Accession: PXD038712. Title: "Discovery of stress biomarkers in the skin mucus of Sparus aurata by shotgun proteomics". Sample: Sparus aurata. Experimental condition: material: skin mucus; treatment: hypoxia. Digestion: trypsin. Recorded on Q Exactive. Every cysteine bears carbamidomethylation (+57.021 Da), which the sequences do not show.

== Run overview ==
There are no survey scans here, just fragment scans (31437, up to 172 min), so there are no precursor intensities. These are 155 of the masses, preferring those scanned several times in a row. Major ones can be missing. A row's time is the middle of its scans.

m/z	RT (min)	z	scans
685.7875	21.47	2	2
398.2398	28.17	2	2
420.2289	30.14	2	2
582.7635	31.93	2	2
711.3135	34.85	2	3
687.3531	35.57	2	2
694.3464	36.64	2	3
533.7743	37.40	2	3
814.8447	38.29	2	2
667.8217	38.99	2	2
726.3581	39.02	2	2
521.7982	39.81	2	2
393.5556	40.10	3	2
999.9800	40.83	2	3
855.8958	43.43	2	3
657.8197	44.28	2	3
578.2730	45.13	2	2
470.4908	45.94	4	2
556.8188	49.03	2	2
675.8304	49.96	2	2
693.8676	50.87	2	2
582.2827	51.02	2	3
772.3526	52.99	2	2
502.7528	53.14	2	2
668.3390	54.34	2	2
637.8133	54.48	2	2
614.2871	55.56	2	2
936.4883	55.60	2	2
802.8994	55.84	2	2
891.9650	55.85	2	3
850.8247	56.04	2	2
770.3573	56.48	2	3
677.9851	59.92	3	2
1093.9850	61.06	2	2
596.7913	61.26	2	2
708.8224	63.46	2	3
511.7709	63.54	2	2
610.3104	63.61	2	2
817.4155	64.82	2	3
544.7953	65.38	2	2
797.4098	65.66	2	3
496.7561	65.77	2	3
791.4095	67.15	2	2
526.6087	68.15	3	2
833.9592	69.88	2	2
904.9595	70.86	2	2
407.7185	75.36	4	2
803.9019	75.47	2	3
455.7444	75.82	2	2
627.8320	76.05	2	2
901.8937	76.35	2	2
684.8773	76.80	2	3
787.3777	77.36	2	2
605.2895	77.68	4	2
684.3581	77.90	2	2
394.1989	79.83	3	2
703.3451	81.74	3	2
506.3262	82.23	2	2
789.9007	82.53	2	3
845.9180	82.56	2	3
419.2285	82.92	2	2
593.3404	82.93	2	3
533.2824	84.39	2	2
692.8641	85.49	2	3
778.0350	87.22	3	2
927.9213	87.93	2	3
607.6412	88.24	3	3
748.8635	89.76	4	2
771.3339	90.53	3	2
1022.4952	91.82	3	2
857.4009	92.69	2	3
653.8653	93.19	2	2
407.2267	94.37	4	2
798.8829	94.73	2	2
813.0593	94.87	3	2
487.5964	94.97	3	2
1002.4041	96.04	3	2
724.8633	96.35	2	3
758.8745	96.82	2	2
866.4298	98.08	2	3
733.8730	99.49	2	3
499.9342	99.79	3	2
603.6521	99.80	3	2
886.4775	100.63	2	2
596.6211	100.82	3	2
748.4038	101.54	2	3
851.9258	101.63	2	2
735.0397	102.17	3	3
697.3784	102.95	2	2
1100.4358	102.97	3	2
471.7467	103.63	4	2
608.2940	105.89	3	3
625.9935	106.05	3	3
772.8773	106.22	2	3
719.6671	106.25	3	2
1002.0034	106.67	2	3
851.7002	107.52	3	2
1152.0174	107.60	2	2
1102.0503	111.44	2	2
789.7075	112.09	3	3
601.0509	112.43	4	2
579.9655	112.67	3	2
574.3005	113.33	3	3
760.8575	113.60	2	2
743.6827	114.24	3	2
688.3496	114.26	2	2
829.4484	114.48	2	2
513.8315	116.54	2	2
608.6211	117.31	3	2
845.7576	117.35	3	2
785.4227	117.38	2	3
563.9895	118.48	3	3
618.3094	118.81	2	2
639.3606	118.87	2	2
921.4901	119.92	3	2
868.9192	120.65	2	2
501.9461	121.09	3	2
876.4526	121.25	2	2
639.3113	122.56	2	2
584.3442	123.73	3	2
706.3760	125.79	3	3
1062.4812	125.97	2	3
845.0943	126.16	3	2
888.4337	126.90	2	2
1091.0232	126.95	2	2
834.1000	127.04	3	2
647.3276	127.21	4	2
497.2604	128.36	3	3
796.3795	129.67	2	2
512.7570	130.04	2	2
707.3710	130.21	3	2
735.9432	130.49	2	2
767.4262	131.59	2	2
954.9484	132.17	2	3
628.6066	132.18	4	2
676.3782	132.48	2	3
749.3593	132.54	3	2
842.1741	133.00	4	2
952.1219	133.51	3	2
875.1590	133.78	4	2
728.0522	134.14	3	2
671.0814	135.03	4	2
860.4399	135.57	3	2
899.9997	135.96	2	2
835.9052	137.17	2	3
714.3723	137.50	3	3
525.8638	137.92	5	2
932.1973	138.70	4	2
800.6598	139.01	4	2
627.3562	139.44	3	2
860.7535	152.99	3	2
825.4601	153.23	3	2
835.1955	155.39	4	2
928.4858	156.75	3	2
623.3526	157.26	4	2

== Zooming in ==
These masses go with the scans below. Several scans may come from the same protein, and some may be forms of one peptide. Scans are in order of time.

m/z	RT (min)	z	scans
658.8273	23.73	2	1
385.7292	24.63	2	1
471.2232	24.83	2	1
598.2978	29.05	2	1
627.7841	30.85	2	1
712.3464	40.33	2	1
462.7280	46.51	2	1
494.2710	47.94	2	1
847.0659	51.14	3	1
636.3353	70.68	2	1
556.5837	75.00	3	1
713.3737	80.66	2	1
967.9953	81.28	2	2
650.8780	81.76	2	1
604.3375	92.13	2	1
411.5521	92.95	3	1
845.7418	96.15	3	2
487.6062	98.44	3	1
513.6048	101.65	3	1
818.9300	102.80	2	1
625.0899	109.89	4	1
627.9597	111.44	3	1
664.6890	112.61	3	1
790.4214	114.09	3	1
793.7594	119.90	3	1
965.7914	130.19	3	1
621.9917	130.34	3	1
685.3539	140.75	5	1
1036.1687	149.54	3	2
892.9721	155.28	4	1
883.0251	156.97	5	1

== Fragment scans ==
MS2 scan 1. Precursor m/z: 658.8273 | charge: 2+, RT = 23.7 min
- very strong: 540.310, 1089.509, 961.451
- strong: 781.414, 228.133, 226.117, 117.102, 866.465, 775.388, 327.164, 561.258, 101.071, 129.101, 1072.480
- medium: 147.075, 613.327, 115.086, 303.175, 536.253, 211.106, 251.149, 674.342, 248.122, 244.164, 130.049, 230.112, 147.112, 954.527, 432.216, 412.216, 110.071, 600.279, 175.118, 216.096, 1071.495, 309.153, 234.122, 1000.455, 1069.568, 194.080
Sequence: VQQGETIEEGAR (0.99)
Source protein: Oxidized purine nucleoside triphosphate hydrolase (NUDT1, A0A671TUG4)
Identified fragments: Q immonium 101.071, y1 175.118, b2-NH3 211.106, b2 228.133, y3 303.175, y4 432.216, y10-H2O++ 536.253, y5 561.258, y11-H2O++ 600.279, y6 674.342, y7 775.388, y9 961.451, b10 1071.495, y10-NH3 1072.480, y10 1089.509

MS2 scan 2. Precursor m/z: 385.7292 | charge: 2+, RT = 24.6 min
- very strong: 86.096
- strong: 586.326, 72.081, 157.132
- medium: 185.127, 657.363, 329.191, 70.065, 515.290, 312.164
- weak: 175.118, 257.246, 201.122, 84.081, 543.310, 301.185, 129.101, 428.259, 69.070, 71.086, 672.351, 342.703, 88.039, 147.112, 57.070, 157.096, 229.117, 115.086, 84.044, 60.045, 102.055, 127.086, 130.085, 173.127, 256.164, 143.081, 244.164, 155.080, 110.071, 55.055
Sequence: IAASVPGR (0.99)
Source protein: DnaJ homolog subfamily C member 2 (DNAJC2, A0A671YCL6)
Identified fragments: S immonium 60.045, P immonium 70.065, V immonium 72.081, L/I immonium 86.096, internal AA-CO 115.086, internal PG-CO 127.086, internal AA 143.081, internal PG 155.080, a2 157.132, y1 175.118, b2 185.127, b3 256.164, y3-NH3 312.164, y3 329.191, y4 428.259, y5 515.290, y6 586.326, y7 657.363

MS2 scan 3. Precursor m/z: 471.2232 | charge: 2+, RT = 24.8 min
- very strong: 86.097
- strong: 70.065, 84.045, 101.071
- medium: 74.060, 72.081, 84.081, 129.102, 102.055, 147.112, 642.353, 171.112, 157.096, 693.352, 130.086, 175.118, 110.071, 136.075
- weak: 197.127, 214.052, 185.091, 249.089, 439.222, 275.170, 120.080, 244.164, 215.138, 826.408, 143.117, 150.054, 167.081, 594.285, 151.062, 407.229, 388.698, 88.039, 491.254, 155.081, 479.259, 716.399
Sequence: TM(+15.99)VDQGFK (0.99)
Source protein: Trifunctional enzyme subunit alpha, mitochondrial (HADHA, A0A671Z208)
Identified fragments: V immonium 72.081, a1 74.060, Q-NH3 immonium 84.045, K-NH3 immonium 84.081, D immonium 88.039, Q immonium 101.071, F immonium 120.080, y1-H2O 129.102, y1-NH3 130.086, y1 147.112, b2-CH4SO 185.091, b2 249.089, prec-CH4SO++ 439.222, y4 479.259, y5 594.285, y6 693.352

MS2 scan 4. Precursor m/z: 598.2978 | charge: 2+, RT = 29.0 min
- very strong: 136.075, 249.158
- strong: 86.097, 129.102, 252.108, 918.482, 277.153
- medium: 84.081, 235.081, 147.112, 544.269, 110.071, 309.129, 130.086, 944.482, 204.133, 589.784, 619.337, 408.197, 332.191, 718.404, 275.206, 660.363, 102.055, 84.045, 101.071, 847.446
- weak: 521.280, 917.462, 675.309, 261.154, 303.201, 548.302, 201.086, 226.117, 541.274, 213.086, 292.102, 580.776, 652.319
Sequence: NHGVIMPDANK (0.99)
Source protein: Methylmalonate-semialdehyde/malonate-semialdehyde dehydrogenase [acylating], mitochondrial (ALDH6A1, A0A671YPH3)
Identified fragments: K-NH3 immonium 84.081, L/I immonium 86.097, H immonium 110.071, y1-H2O 129.102, y1-NH3 130.086, y1 147.112, b2-NH3 235.081, b2 252.108, y2 261.154, b3-NH3 292.102, b3 309.129, y3 332.191, b4 408.197, b5 521.280, y10++ 541.274, y5 544.269, prec-NH3++ 589.784, b6 652.319, y6 675.309, y9 944.482

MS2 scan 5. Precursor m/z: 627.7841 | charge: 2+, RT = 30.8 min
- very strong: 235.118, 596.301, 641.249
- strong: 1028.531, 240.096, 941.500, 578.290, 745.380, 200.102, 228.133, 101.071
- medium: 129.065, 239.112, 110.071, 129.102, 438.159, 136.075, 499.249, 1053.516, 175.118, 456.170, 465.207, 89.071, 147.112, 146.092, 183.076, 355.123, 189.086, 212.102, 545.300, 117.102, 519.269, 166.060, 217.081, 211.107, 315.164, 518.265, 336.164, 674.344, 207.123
Sequence: QQDTADPHTEL (0.60)
Source protein: UDP-glucose ceramide glucosyltransferase-like 1 (UGGT1, A0A671YMB6), if the peptide is right
Identified fragments: a1 101.071, H immonium 110.071, b2-H2O 239.112, b2-NH3 240.096, internal PHT 336.164, b3-NH3 355.123, b4-NH3 456.170, internal PHTE 465.207, y4 499.249, y5-H2O 578.290, y5 596.301, b6-H2O 641.249

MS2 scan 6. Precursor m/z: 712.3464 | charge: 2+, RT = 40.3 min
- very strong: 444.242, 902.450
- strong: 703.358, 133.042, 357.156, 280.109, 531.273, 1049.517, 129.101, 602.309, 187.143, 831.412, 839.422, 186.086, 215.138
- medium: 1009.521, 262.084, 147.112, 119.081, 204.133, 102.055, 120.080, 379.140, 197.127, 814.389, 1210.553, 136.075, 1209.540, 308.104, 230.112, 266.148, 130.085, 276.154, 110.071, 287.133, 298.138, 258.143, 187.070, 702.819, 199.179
Sequence: ITCFAQTASPAEK (0.99)
Source protein: Fascin (FSCN1, A0A671TV03)
Identified fragments: E immonium 102.055, F immonium 120.080, y1-H2O 129.101, y1-NH3 130.085, C(cam) immonium 133.042, y1 147.112, a2 187.143, b2-H2O 197.127, b2 215.138, internal QT 230.112, y2-H2O 258.143, internal TC 262.084, y2 276.154, internal CF-CO 280.109, internal PAE 298.138, internal CF 308.104, b3-H2O 357.156, internal CFA 379.140, y4 444.242, y5 531.273, y6 602.309, y7 703.358, y8-NH3 814.389, y8 831.412, y9 902.450, y10 1049.517, y11 1209.540, y11 M+1 1210.553

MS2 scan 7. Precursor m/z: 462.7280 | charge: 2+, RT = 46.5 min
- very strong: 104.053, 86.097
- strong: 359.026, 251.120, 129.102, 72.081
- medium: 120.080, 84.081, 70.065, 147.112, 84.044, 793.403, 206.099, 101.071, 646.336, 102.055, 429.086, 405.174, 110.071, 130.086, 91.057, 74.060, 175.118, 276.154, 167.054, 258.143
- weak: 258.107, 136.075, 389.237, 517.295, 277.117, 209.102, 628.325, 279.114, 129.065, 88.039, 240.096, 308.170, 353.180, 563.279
Sequence: MFEQIEK (0.99)
Source protein: Trifunctional enzyme subunit alpha, mitochondrial (HADHA, A0A671Z208)
Identified fragments: E-H2O immonium 84.044, K-NH3 immonium 84.081, L/I immonium 86.097, Q immonium 101.071, E immonium 102.055, M immonium 104.053, F immonium 120.080, y1-H2O 129.102, y1-NH3 130.086, y1 147.112, internal EQ-H2O 240.096, a2 251.120, internal EQ 258.107, y2-H2O 258.143, y2 276.154, internal FE 277.117, b2 279.114, y3 389.237, internal FEQ 405.174, y4 517.295, y5-H2O 628.325, y5 646.336, y6 793.403

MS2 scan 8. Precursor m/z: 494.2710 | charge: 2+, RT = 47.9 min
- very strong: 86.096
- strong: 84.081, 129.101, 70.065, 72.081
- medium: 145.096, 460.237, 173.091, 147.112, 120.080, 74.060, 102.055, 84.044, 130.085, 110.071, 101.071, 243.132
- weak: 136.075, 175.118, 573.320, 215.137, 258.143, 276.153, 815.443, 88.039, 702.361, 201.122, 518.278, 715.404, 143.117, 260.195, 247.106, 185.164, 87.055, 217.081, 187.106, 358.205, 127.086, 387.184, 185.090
Sequence: TALEIPSEK (0.99)
Source protein: NADPH:adrenodoxin oxidoreductase, mitochondrial (FDXR, A0A671XEK1)
Identified fragments: P immonium 70.065, a1 74.060, E-H2O immonium 84.044, K-NH3 immonium 84.081, L/I immonium 86.096, E immonium 102.055, y1-H2O 129.101, y1-NH3 130.085, a2 145.096, y1 147.112, b2 173.091, internal PS 185.090, internal LE-CO 215.137, internal SE 217.081, internal LE 243.132, y2-H2O 258.143, y2 276.153, y4 460.237, y5 573.320, y6 702.361, y7 815.443

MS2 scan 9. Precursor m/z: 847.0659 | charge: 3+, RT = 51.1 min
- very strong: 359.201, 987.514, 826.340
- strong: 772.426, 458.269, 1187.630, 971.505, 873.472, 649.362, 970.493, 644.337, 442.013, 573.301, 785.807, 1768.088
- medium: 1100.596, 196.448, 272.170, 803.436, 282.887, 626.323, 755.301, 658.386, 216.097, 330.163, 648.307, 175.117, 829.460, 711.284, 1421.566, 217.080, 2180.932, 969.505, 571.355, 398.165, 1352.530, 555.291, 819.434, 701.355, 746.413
Sequence: TNSGSHGNAPANDESINTNSLVSPR (0.99)
Source protein: FERM domain containing kindlin 3b (FERMT3, A0A671WZP5)
Identified fragments: y1 175.117, b2 216.097, internal ES 217.080, y2 272.170, internal ESI 330.163, y3 359.201, internal PAND 398.165, y4 458.269, y5 571.355, y6 658.386, b15-H2O++ 711.284, b8 755.301, y7 772.426, b9 826.340, y8 873.472, y9-H2O 969.505, y9-NH3 970.493, y9-NH3 M+1 971.505, y9 987.514, y10 1100.596, y11 1187.630, b14 1352.530, b15-H2O 1421.566

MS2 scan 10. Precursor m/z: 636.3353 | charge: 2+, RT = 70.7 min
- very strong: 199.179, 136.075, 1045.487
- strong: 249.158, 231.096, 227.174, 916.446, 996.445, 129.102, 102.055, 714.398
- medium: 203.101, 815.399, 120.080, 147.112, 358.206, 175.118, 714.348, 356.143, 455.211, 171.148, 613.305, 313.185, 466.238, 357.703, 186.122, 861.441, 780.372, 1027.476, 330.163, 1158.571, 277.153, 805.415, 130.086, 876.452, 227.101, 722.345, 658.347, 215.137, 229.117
Sequence: ILETTTFYQR (0.99)
Source protein: UDP-glucose ceramide glucosyltransferase-like 1 (UGGT1, A0A671YMB6)
Identified fragments: E immonium 102.055, F immonium 120.080, Y immonium 136.075, y1 175.118, a2 199.179, internal TT 203.101, b2 227.174, internal ET 231.096, y3 466.238, y4 613.305, y5 714.348, y6 815.399, y7 916.446, y8-H2O 1027.476, y8 1045.487, y9 1158.571

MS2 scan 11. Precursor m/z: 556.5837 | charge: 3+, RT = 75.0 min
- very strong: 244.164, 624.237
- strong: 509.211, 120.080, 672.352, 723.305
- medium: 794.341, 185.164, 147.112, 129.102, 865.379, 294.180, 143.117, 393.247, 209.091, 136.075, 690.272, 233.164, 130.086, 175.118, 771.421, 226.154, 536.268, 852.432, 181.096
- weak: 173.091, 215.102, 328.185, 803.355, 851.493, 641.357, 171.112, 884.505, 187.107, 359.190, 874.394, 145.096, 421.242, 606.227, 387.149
Sequence: ATQEEMLAAVDSCSR (0.99)
Source protein: Methylmalonate-semialdehyde/malonate-semialdehyde dehydrogenase [acylating], mitochondrial (ALDH6A1, A0A671YPH3)
Identified fragments: a2 145.096, b2 173.091, y1 175.118, internal QEE 387.149, y4 509.211, y5-H2O 606.227, y5 624.237, b6 690.272, y6 723.305, y7 794.341, b7 803.355, y8 865.379, b8 874.394
Probably mixed in: EPLVDVVDPK [z=2] - y1 147.112, y2 244.164, y3 359.190, y6 672.352, y7 771.421, y8 884.505

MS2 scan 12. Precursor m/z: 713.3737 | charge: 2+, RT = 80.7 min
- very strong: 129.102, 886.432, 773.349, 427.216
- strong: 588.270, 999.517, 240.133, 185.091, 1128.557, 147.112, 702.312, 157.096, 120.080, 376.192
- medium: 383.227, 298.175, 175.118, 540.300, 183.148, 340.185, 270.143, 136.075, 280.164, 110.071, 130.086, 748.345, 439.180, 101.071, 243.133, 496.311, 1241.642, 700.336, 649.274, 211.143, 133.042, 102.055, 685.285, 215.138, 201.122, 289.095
Sequence: SPIEILANPDNSR (0.99)
Source protein: NADPH:adrenodoxin oxidoreductase, mitochondrial (FDXR, A0A671XEK1)
Identified fragments: E immonium 102.055, a2 157.096, y1 175.118, internal PI-CO 183.148, b2 185.091, internal PI 211.143, internal IE-CO 215.138, internal IE 243.133, b3-H2O 280.164, b3 298.175, internal PIE 340.185, y3 376.192, b4 427.216, b5 540.300, y5 588.270, y6-NH3 685.285, y6 702.312, y7 773.349, y8 886.432, y9 999.517, y10 1128.557, y11 1241.642

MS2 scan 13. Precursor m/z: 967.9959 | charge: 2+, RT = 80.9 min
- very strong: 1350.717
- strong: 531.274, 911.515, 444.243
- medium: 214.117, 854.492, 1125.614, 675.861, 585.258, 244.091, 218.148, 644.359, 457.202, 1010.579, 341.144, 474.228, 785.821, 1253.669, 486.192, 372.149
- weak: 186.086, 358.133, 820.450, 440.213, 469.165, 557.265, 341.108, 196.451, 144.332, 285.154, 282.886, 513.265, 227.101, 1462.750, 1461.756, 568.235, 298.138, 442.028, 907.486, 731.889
Sequence: VNAGDQPGADVGPLISPEAK (0.99)
Source protein: Methylmalonate-semialdehyde/malonate-semialdehyde dehydrogenase [acylating], mitochondrial (ALDH6A1, A0A671YPH3)
Identified fragments: internal NA 186.086, b2 214.117, y2 218.148, internal PE 227.101, internal DQ 244.091, b3 285.154, internal PEA 298.138, internal DQP 341.144, internal NAGD 358.133, internal AGDQ 372.149, internal PGADV 440.213, y4 444.243, b5 457.202, y5-H2O 513.265, y5 531.274, a6 557.265, b6-NH3 568.235, b6 585.258, y6 644.359, y14++ 675.861, y8 854.492, y9 911.515, y10 1010.579, y11 1125.614, y13 1253.669, y14 1350.717, y15-NH3 1461.756, y15-NH3 M+1 1462.750

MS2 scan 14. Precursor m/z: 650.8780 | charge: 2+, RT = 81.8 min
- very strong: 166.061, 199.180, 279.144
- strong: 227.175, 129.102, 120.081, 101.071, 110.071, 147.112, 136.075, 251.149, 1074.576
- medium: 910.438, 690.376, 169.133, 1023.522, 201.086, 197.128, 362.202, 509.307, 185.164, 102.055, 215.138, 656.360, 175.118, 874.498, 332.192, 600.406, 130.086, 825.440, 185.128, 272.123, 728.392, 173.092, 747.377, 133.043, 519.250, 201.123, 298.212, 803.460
Sequence: LLAEALTQVSQK (0.99)
Source protein: Protein kinase C (PRKCD, A0A671W994)
Identified fragments: Q immonium 101.071, E immonium 102.055, y1-H2O 129.102, y1-NH3 130.086, y1 147.112, a2 199.180, b2 227.175, internal AEA 272.123, b3 298.212, y3 362.202, y6 690.376, y7 803.460, y8 874.498, y10 1074.576

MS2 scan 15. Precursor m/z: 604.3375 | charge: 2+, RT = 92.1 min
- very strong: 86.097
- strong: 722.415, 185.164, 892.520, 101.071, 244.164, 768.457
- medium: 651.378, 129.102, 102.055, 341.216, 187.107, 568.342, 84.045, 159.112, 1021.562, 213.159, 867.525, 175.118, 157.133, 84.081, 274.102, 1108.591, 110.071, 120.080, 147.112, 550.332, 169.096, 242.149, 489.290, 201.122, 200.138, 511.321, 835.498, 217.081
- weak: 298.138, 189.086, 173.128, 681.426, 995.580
Sequence: VSEGLATYVLR (0.99)
Source protein: UDP-glucose ceramide glucosyltransferase-like 1 (UGGT1, A0A671YMB6)
Identified fragments: E-H2O immonium 84.045, L/I immonium 86.097, E immonium 102.055, a2 159.112, b2-H2O 169.096, y1 175.118, b2 187.107, internal SE-CO 189.086, internal SE 217.081, internal GLA 242.149, internal SEG 274.102, b3-H2O 298.138, y4 550.332, y5 651.378, y6 722.415, y7 835.498, y8 892.520, y9 1021.562, y10 1108.591
Probably mixed in: VLQVSIGPGLPK [z=2] - y1 147.112, b2 213.159, y2 244.164, b3 341.216, y5 511.321, y6 568.342, y7 681.426, y8 768.457, y9 867.525, y10 995.580

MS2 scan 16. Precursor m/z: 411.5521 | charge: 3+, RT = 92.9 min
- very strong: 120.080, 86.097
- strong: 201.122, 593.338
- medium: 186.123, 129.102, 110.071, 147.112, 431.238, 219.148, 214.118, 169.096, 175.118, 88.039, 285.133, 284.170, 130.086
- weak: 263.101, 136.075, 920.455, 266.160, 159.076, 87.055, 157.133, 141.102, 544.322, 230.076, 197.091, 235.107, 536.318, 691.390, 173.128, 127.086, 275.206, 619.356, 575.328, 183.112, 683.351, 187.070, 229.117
Sequence: VNVDNFIFHK (0.99)
Source protein: Protein kinase C (PRKCD, A0A671W994)
Identified fragments: L/I immonium 86.097, N immonium 87.055, D immonium 88.039, H immonium 110.071, F immonium 120.080, y1-H2O 129.102, y1-NH3 130.086, y1 147.112, a2 186.123, b2-NH3 197.091, b2 214.118, internal DN 230.076, y2-H2O 266.160, y2 284.170, internal FH 285.133, y3 431.238, y4 544.322, y5 691.390, y7 920.455

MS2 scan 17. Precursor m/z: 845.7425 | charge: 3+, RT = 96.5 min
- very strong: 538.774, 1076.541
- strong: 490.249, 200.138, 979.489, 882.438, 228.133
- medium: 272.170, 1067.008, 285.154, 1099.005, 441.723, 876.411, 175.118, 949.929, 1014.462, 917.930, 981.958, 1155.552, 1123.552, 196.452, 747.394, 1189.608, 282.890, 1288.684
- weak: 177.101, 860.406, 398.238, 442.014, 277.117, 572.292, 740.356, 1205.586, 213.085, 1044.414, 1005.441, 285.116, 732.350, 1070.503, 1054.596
Sequence: GLNIGPDTEGTAGFEPPPEQQQPR (0.90)
Source protein: Interferon regulatory factor 3 (irf3, A0A671YGR0)
Identified fragments: y1 175.118, internal LN-CO 200.138, internal PD 213.085, internal LN 228.133, y2 272.170, internal FE 277.117, b3 285.154, b4 398.238, y7++ 441.723, y8++ 490.249, y9++ 538.774, y13-NH3++ 732.350, y7 882.438, y8 979.489, y9 1076.541, y10 1205.586

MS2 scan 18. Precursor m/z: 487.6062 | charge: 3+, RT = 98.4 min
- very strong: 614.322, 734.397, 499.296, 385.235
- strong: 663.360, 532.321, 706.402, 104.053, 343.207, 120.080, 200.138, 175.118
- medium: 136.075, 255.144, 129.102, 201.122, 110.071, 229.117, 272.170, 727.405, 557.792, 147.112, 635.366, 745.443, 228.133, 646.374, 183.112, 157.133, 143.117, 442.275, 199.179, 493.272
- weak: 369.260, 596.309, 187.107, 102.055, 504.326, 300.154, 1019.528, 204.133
Sequence: RVLYMAIDGVAPR (0.99)
Source protein: 5'-3' exoribonuclease (XRN2, A0A671WZZ8)
Identified fragments: M immonium 104.053, b2-NH3++ 120.080, Y immonium 136.075, y1 175.118, internal ID-CO 201.122, internal GVA 228.133, internal ID 229.117, y2-NH3 255.144, y2 272.170, internal AID 300.154, y3 343.207, b3 369.260, y4 442.275, y5 499.296, a4 504.326, b4 532.321, y6-H2O 596.309, y6 614.322, a5 635.366, b5 663.360, a6 706.402, y7 727.405, b6 734.397, b9 1019.528

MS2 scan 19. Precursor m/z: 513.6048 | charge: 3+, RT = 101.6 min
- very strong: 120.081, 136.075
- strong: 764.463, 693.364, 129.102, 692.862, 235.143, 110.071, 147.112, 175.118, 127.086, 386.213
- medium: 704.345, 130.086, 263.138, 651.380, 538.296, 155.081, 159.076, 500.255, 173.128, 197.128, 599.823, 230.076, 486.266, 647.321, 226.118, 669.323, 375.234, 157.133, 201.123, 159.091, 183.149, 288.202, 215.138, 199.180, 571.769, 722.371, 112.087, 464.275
Sequence: GPWRPQLGFNPNR (0.99)
Source protein: 5'-3' exoribonuclease (XRN2, A0A671WZZ8)
Identified fragments: R-NH3 immonium 112.087, F immonium 120.081, a2 127.086, b2 155.081, W immonium 159.091, y1 175.118, y3 386.213, y4 500.255, y10++ 599.823, y5 647.321, y11++ 692.862, y11++ M+1 693.364, y6 704.345, b6 722.371

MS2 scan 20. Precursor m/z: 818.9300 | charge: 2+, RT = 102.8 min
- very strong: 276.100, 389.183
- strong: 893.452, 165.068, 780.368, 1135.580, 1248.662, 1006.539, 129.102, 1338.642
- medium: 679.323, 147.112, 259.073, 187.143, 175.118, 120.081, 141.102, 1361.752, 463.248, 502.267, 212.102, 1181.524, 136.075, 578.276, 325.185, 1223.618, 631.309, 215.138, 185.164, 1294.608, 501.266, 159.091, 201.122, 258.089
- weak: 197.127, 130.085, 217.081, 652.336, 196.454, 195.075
Sequence: M(+15.99)QLLEIITTDQTSK (0.99)
Source protein: Trifunctional enzyme subunit alpha, mitochondrial (HADHA, A0A671Z208)
Identified fragments: y1-H2O 129.102, y1-NH3 130.085, y1 147.112, internal IT-CO 187.143, internal IT-H2O 197.127, b2-CH4SO 212.102, internal IT 215.138, internal TD 217.081, b2-H2O 258.089, b2-NH3 259.073, b2 276.100, b3-CH4SO 325.185, b3 389.183, y4 463.248, b4 502.267, y5 578.276, b5 631.309, y6 679.323, y7 780.368, y8 893.452, y9 1006.539, y10 1135.580, y11 1248.662, y12 1361.752

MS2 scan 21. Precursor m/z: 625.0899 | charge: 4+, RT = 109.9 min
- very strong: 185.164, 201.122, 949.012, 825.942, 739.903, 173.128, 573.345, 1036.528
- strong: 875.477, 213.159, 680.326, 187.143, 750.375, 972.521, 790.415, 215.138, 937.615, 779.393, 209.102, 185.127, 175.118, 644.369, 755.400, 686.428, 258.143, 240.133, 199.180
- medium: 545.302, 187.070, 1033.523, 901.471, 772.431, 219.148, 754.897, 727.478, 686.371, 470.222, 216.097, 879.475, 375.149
Sequence: ISGETIFVTAPHEATSGIIGVNRK (0.90)
Source protein: Clathrin heavy chain (cltca, A0A671V0B5)
Identified fragments: a2 173.128, b2 201.122, b3-H2O 240.133, b3 258.143, internal SGET 375.149, b5-H2O 470.222, y5 573.345, y6 686.428, y14++ 739.903, y16++ 825.942, y17++ 875.477, y18++ 949.012

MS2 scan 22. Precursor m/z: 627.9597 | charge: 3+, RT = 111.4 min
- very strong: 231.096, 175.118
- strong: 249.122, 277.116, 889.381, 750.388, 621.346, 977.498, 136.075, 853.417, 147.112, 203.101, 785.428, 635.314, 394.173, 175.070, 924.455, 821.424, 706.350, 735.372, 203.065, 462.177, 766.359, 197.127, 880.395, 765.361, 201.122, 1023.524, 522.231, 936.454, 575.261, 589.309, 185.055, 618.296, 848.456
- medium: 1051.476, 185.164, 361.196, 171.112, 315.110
Sequence: PGCFIAGADINMIQSCK (0.99)
Source protein: Trifunctional enzyme subunit alpha, mitochondrial (HADHA, A0A671Z208)
Identified fragments: y1 147.112, b3 315.110, y3 394.173, b4 462.177, y4 522.231, b5 575.261, y5 635.314, y6 766.359, y7 880.395, b9 889.381

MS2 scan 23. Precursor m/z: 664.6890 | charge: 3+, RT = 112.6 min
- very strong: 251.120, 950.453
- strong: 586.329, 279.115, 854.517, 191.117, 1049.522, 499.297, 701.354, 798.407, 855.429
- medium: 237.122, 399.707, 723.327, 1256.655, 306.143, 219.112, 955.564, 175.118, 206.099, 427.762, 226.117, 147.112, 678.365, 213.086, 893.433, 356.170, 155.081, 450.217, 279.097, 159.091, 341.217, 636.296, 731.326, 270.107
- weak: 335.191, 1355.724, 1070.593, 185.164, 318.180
Sequence: AFTGFIVDADTPGIQVGRK (0.90)
Source protein: Medium-chain specific acyl-CoA dehydrogenase, mitochondrial (ACADM, A0A671WIF2)
Identified fragments: y1 147.112, a2 191.117, b2 219.112, internal FTG 306.143, internal GFI 318.180, internal IQV 341.217, y8++ 427.762, y13++ 678.365, y8 854.517, y9 955.564, y10 1070.593, y12 1256.655, y13 1355.724

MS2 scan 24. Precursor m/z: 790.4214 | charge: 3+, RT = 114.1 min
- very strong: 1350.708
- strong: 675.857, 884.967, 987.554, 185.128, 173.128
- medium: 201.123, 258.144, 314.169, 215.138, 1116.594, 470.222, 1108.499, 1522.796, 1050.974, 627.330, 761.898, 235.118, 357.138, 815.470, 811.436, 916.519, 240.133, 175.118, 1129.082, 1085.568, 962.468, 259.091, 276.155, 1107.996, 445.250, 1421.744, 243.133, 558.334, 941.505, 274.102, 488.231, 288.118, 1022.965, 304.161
Compared with scan 21, this peptide measures about 128.09 Da lighter. The peaks in common include that scan's b2 and b3. Shifted by that mass, divided by the ion's charge: scan 21's y5 to 445.250 (y4 here), y6 to 558.334 (y5 here), y14++ to 675.857 (y13++ here), y16++ to 761.898 (y15++ here), y17++ to 811.436 (y16++ here).
Sequence: ISGETIFVTAPHEATSGIIGVNR (0.99)
Source protein: Clathrin heavy chain (cltca, A0A671V0B5)
Identified fragments: a2 173.128, y1 175.118, b2 201.123, internal TI 215.138, internal PH 235.118, b3-H2O 240.133, b3 258.144, internal SGE 274.102, internal GET 288.118, y4 445.250, b5-H2O 470.222, b5 488.231, y5 558.334, b12++ 627.330, y13++ 675.857, y15++ 761.898, y16++ 811.436, y8 815.470, y17++ 884.967, y9 916.519, y18++ 941.505, y10 987.554, b11 1116.594, y13 1350.708, y14 1421.744, y15 1522.796

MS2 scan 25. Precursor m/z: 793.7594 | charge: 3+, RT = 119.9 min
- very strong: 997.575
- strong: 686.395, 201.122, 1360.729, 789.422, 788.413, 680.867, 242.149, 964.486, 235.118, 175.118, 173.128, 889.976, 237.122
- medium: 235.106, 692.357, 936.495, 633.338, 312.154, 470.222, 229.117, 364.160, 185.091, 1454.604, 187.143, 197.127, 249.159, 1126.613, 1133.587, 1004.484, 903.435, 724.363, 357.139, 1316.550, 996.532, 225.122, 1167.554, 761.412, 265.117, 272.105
Sequence: ISGETIFVTAPHEPTAGIIGVNR (0.90)
Source protein: a variant or close relative of Clathrin heavy chain (cltca, A0A671V0B5)
Identified fragments: a2 173.128, y1 175.118, b2 201.122, internal AGI 242.149, internal PHE 364.160, b5-H2O 470.222, y13++ 680.867, y17++ 889.976, y10 997.575, y11 1126.613, y22++ 1133.587, y13 1360.729

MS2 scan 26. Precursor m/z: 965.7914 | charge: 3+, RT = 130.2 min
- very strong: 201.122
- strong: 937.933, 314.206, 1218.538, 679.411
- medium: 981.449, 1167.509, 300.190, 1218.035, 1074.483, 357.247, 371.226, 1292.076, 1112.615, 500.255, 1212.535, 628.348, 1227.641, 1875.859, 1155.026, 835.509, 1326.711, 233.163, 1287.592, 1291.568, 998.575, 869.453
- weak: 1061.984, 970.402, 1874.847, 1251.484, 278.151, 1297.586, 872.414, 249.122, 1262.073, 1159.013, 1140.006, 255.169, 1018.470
Sequence: SLLFTGEGESPCCMVDNYRPPQPLK (0.99)
Source protein: Carbonic anhydrase (cahz, A0A671VMP8)
Identified fragments: b2 201.122, internal FT 249.122, b3 314.206, y3 357.247, y6 679.411, y7 835.509, y15++ 937.933, y16++ 981.449, y8 998.575, y18++ 1074.483, y9 1112.615, y20++ 1167.509, y21++ 1218.035, y21++ M+1 1218.538, y10 1227.641, y22++ 1291.568, y22++ M+1 1292.076, y11 1326.711, y15 1874.847, y15 M+1 1875.859

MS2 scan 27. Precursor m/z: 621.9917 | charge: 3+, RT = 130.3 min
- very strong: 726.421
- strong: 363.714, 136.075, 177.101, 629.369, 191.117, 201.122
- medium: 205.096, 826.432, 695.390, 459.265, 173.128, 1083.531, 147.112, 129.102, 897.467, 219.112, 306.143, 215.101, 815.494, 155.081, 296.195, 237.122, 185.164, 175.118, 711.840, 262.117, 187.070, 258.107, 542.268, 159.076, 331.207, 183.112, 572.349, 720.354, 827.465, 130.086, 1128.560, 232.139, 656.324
Against scan 23, the neutral mass is about 128.09 Da lighter. Shared peaks include that scan's b2. Moved by the same mass, divided by the ion's charge: that scan's y8 to 726.421 (y7 here), y8++ to 363.714 (y7++ here), y9 to 827.465 (y8 here), y12 to 1128.560 (y11 here).
Sequence: AFTGFIVDADTPGIQVGR (0.99)
Source protein: Medium-chain specific acyl-CoA dehydrogenase, mitochondrial (ACADM, A0A671WIF2)
Identified fragments: y1 175.118, a2 191.117, b2 219.112, y2 232.139, internal FTG 306.143, y3 331.207, y7++ 363.714, y4 459.265, y5 572.349, y6 629.369, y7 726.421, y8 827.465, y11 1128.560
Probably mixed in: GFGFVTYSSVQEVDAAMSARPHK [z=4] - y1 147.112, b2 205.096, b3 262.117, y6 695.390, y7 826.432, y8 897.467, y10 1083.531

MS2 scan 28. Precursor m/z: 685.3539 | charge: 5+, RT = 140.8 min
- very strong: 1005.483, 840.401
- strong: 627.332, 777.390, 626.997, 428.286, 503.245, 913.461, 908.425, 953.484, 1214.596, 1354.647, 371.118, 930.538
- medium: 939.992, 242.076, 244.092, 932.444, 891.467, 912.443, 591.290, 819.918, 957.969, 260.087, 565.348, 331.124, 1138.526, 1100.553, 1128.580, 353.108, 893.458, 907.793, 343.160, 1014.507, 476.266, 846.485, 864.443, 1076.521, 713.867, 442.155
Sequence: LLQDSGAPDGTINIIHGQHAAVNFICDHPAIK (0.90)
Source protein: Methylmalonate-semialdehyde/malonate-semialdehyde dehydrogenase [acylating], mitochondrial (ALDH6A1, A0A671YPH3)
Identified fragments: internal DSG-H2O 242.076, internal DSG 260.087, internal QDS 331.124, y4 428.286, y5 565.348, y7 840.401, y25+++ 913.461, y8 953.484, y17++ 957.969, y18++ 1014.507, y9 1100.553, y10 1214.596
Probably mixed in: VVSQYSSLLAPMSVDAVMR [z=3] - y4 476.266, y5 591.290, y7 777.390, b8 864.443, y8 908.425, y9 1005.483, y10 1076.521

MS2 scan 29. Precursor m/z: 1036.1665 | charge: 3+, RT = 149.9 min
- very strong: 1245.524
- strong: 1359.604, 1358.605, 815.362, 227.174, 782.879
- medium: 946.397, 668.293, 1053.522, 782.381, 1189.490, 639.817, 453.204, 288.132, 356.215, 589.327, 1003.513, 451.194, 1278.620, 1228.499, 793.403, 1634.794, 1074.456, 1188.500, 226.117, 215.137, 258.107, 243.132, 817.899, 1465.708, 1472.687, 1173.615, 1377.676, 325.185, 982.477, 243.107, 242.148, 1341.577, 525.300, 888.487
Sequence: LLEMNLMHAPQVADAILGNQMFTNYDR picked at isotope +1 (0.80)
Source protein: Clathrin heavy chain (cltca, A0A671V0B5), if the peptide is right
Identified fragments: internal LE-CO 215.137, internal PQ 226.117, b2 227.174, internal NQ 243.107, internal LE 243.132, internal ADA 258.107, internal PQV 325.185, b3 356.215, y3 453.204, b11++ 639.817, y5 668.293, b14++ 782.381, b14++ M+1 782.879, y6 815.362, b15++ 817.899, y7 946.397, b8 982.477, b9 1053.522, y8 1074.456, y9 1188.500, y10-NH3 1228.499, y10 1245.524, b11 1278.620, y11-NH3 1341.577, y11 1358.605, y11 M+1 1359.604, b12 1377.676, b15 1634.794

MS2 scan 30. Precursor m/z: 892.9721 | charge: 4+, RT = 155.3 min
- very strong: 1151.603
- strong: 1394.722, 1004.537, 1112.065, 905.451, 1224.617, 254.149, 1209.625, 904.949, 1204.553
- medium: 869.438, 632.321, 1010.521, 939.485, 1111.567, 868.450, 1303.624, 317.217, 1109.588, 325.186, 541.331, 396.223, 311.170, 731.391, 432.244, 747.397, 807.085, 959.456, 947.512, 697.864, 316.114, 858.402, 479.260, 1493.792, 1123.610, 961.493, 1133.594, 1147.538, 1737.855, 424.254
Sequence: KLDALTTGFGFPVGAATLADEVGIDVAAHVAEDLGK (0.99)
Source protein: Trifunctional enzyme subunit alpha, mitochondrial (HADHA, A0A671Z208)
Identified fragments: internal PVG 254.149, internal ADE 316.114, y3 317.217, internal PVGA 325.186, internal PVGAA 396.223, y4 432.244, b5 541.331, y6 632.321, y14++ 697.864, y7 731.391, y15++ 747.397, y8 868.450, y17++ 869.438, y18++ 904.949, y18++ M+1 905.451, y9 939.485, b9 947.512, y19++ 961.493, b10 1004.537, y10 1010.521, y11 1109.588, y23++ 1111.567, y23++ M+1 1112.065, a11 1123.610, b11-H2O 1133.594, b11 1151.603, y25++ 1209.625, y12 1224.617, y14 1394.722, y15 1493.792, y17 1737.855

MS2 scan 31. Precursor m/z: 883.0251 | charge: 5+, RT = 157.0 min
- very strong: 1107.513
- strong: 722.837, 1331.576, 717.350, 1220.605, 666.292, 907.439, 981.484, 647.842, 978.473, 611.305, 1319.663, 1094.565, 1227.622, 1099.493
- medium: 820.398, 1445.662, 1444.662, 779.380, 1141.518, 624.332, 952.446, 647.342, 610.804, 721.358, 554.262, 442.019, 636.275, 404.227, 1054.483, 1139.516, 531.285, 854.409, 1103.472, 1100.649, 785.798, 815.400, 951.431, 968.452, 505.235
Sequence: AAEQAHLWAELVFLYDKYEEFDNAIITMMNHPTDAWK (0.90)
Source protein: Clathrin heavy chain (cltca, A0A671V0B5)
Identified fragments: y3 404.227, b10++ 554.262, b11++ 610.804, b11++ M+1 611.305, y11++ 666.292, y6 717.350, b7 721.358, y12++ 722.837, y13++ 779.380, y7 854.409, b8 907.439, y8-NH3 951.431, y8 968.452, b9 978.473, y9 1099.493, b10 1107.513, b11 1220.605, b12 1319.663, y11 1331.576, y12 1444.662, y12 M+1 1445.662
Probably mixed in: GGTLHGGLTATLVDVISTMAIMNSER [z=3] - y4 505.235, y5 636.275, y7 820.398, y10 1139.516

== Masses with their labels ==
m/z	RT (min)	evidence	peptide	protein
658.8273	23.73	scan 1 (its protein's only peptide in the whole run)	VQQGETIEEGAR	NUDT1 (rests on one peptide)
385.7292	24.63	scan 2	IAASVPGR	DNAJC2
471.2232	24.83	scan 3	TM(+15.99)VDQGFK	HADHA
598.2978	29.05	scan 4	NHGVIMPDANK	ALDH6A1
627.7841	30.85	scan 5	QQDTADPHTEL (uncertain)	UGGT1, if the peptide is right
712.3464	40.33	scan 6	ITCFAQTASPAEK	FSCN1
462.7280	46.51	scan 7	MFEQIEK	HADHA
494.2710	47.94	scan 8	TALEIPSEK	FDXR
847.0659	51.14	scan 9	TNSGSHGNAPANDESINTNSLVSPR	FERMT3
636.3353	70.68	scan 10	ILETTTFYQR	UGGT1
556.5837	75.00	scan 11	ATQEEMLAAVDSCSR	ALDH6A1
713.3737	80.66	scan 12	SPIEILANPDNSR	FDXR
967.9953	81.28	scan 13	VNAGDQPGADVGPLISPEAK	ALDH6A1
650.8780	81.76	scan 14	LLAEALTQVSQK	PRKCD
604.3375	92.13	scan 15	VSEGLATYVLR	UGGT1
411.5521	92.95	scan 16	VNVDNFIFHK	PRKCD
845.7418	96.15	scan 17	GLNIGPDTEGTAGFEPPPEQQQPR	irf3
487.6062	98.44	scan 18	RVLYMAIDGVAPR	XRN2
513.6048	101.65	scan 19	GPWRPQLGFNPNR	XRN2
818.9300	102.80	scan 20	M(+15.99)QLLEIITTDQTSK	HADHA
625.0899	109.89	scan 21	ISGETIFVTAPHEATSGIIGVNRK	cltca
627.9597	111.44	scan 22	PGCFIAGADINMIQSCK	HADHA
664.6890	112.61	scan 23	AFTGFIVDADTPGIQVGRK	ACADM
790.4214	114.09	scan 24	ISGETIFVTAPHEATSGIIGVNR	cltca
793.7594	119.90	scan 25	ISGETIFVTAPHEPTAGIIGVNR	a variant or close relative of cltca
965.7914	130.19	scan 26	SLLFTGEGESPCCMVDNYRPPQPLK	cahz
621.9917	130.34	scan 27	AFTGFIVDADTPGIQVGR	ACADM
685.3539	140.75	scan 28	LLQDSGAPDGTINIIHGQHAAVNFICDHPAIK	ALDH6A1
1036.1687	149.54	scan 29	LLEMNLMHAPQVADAILGNQMFTNYDR picked at isotope +1 (uncertain)	cltca, if the peptide is right
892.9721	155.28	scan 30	KLDALTTGFGFPVGAATLADEVGIDVAAHVAEDLGK	HADHA
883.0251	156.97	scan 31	AAEQAHLWAELVFLYDKYEEFDNAIITMMNHPTDAWK	cltca

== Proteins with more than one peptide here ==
- Scans 3, 7, 20, 22 and 30: 5 peptides of Trifunctional enzyme subunit alpha, mitochondrial (HADHA, A0A671Z208). These scans cover residues 95-111, 126-132, 506-519, 570-605 and 621-628 of its 763 residues.
- Scans 4, 11, 13 and 28: 4 peptides of Methylmalonate-semialdehyde/malonate-semialdehyde dehydrogenase [acylating], mitochondrial (ALDH6A1, A0A671YPH3). These scans cover residues 64-78, 214-245, 278-288 and 335-354 of its 525 residues.
- Scans 8 and 12: 2 peptides of NADPH:adrenodoxin oxidoreductase, mitochondrial (FDXR, A0A671XEK1). These scans cover residues 249-257 and 276-288 of its 491 residues.
- Scans 10 and 15: 2 peptides of UDP-glucose ceramide glucosyltransferase-like 1 (UGGT1, A0A671YMB6). These scans cover residues 209-219 and 650-659 of its 1539 residues. Scan 5 may belong here too.
- Scans 14 and 16: 2 peptides of Protein kinase C (PRKCD, A0A671W994). These scans cover residues 354-365 and 422-431 of its 754 residues.
- Scans 18 and 19: 2 peptides of 5'-3' exoribonuclease (XRN2, A0A671WZZ8). These scans cover residues 96-108 and 804-816 of its 971 residues.
- Scans 21, 24, 25 and 31: 4 peptides of Clathrin heavy chain (cltca, A0A671V0B5) or of its close relatives. Scan 29 may belong here too.
- Scans 23 and 27: 2 peptides of Medium-chain specific acyl-CoA dehydrogenase, mitochondrial (ACADM, A0A671WIF2). These scans cover residues 239-257 of its 442 residues.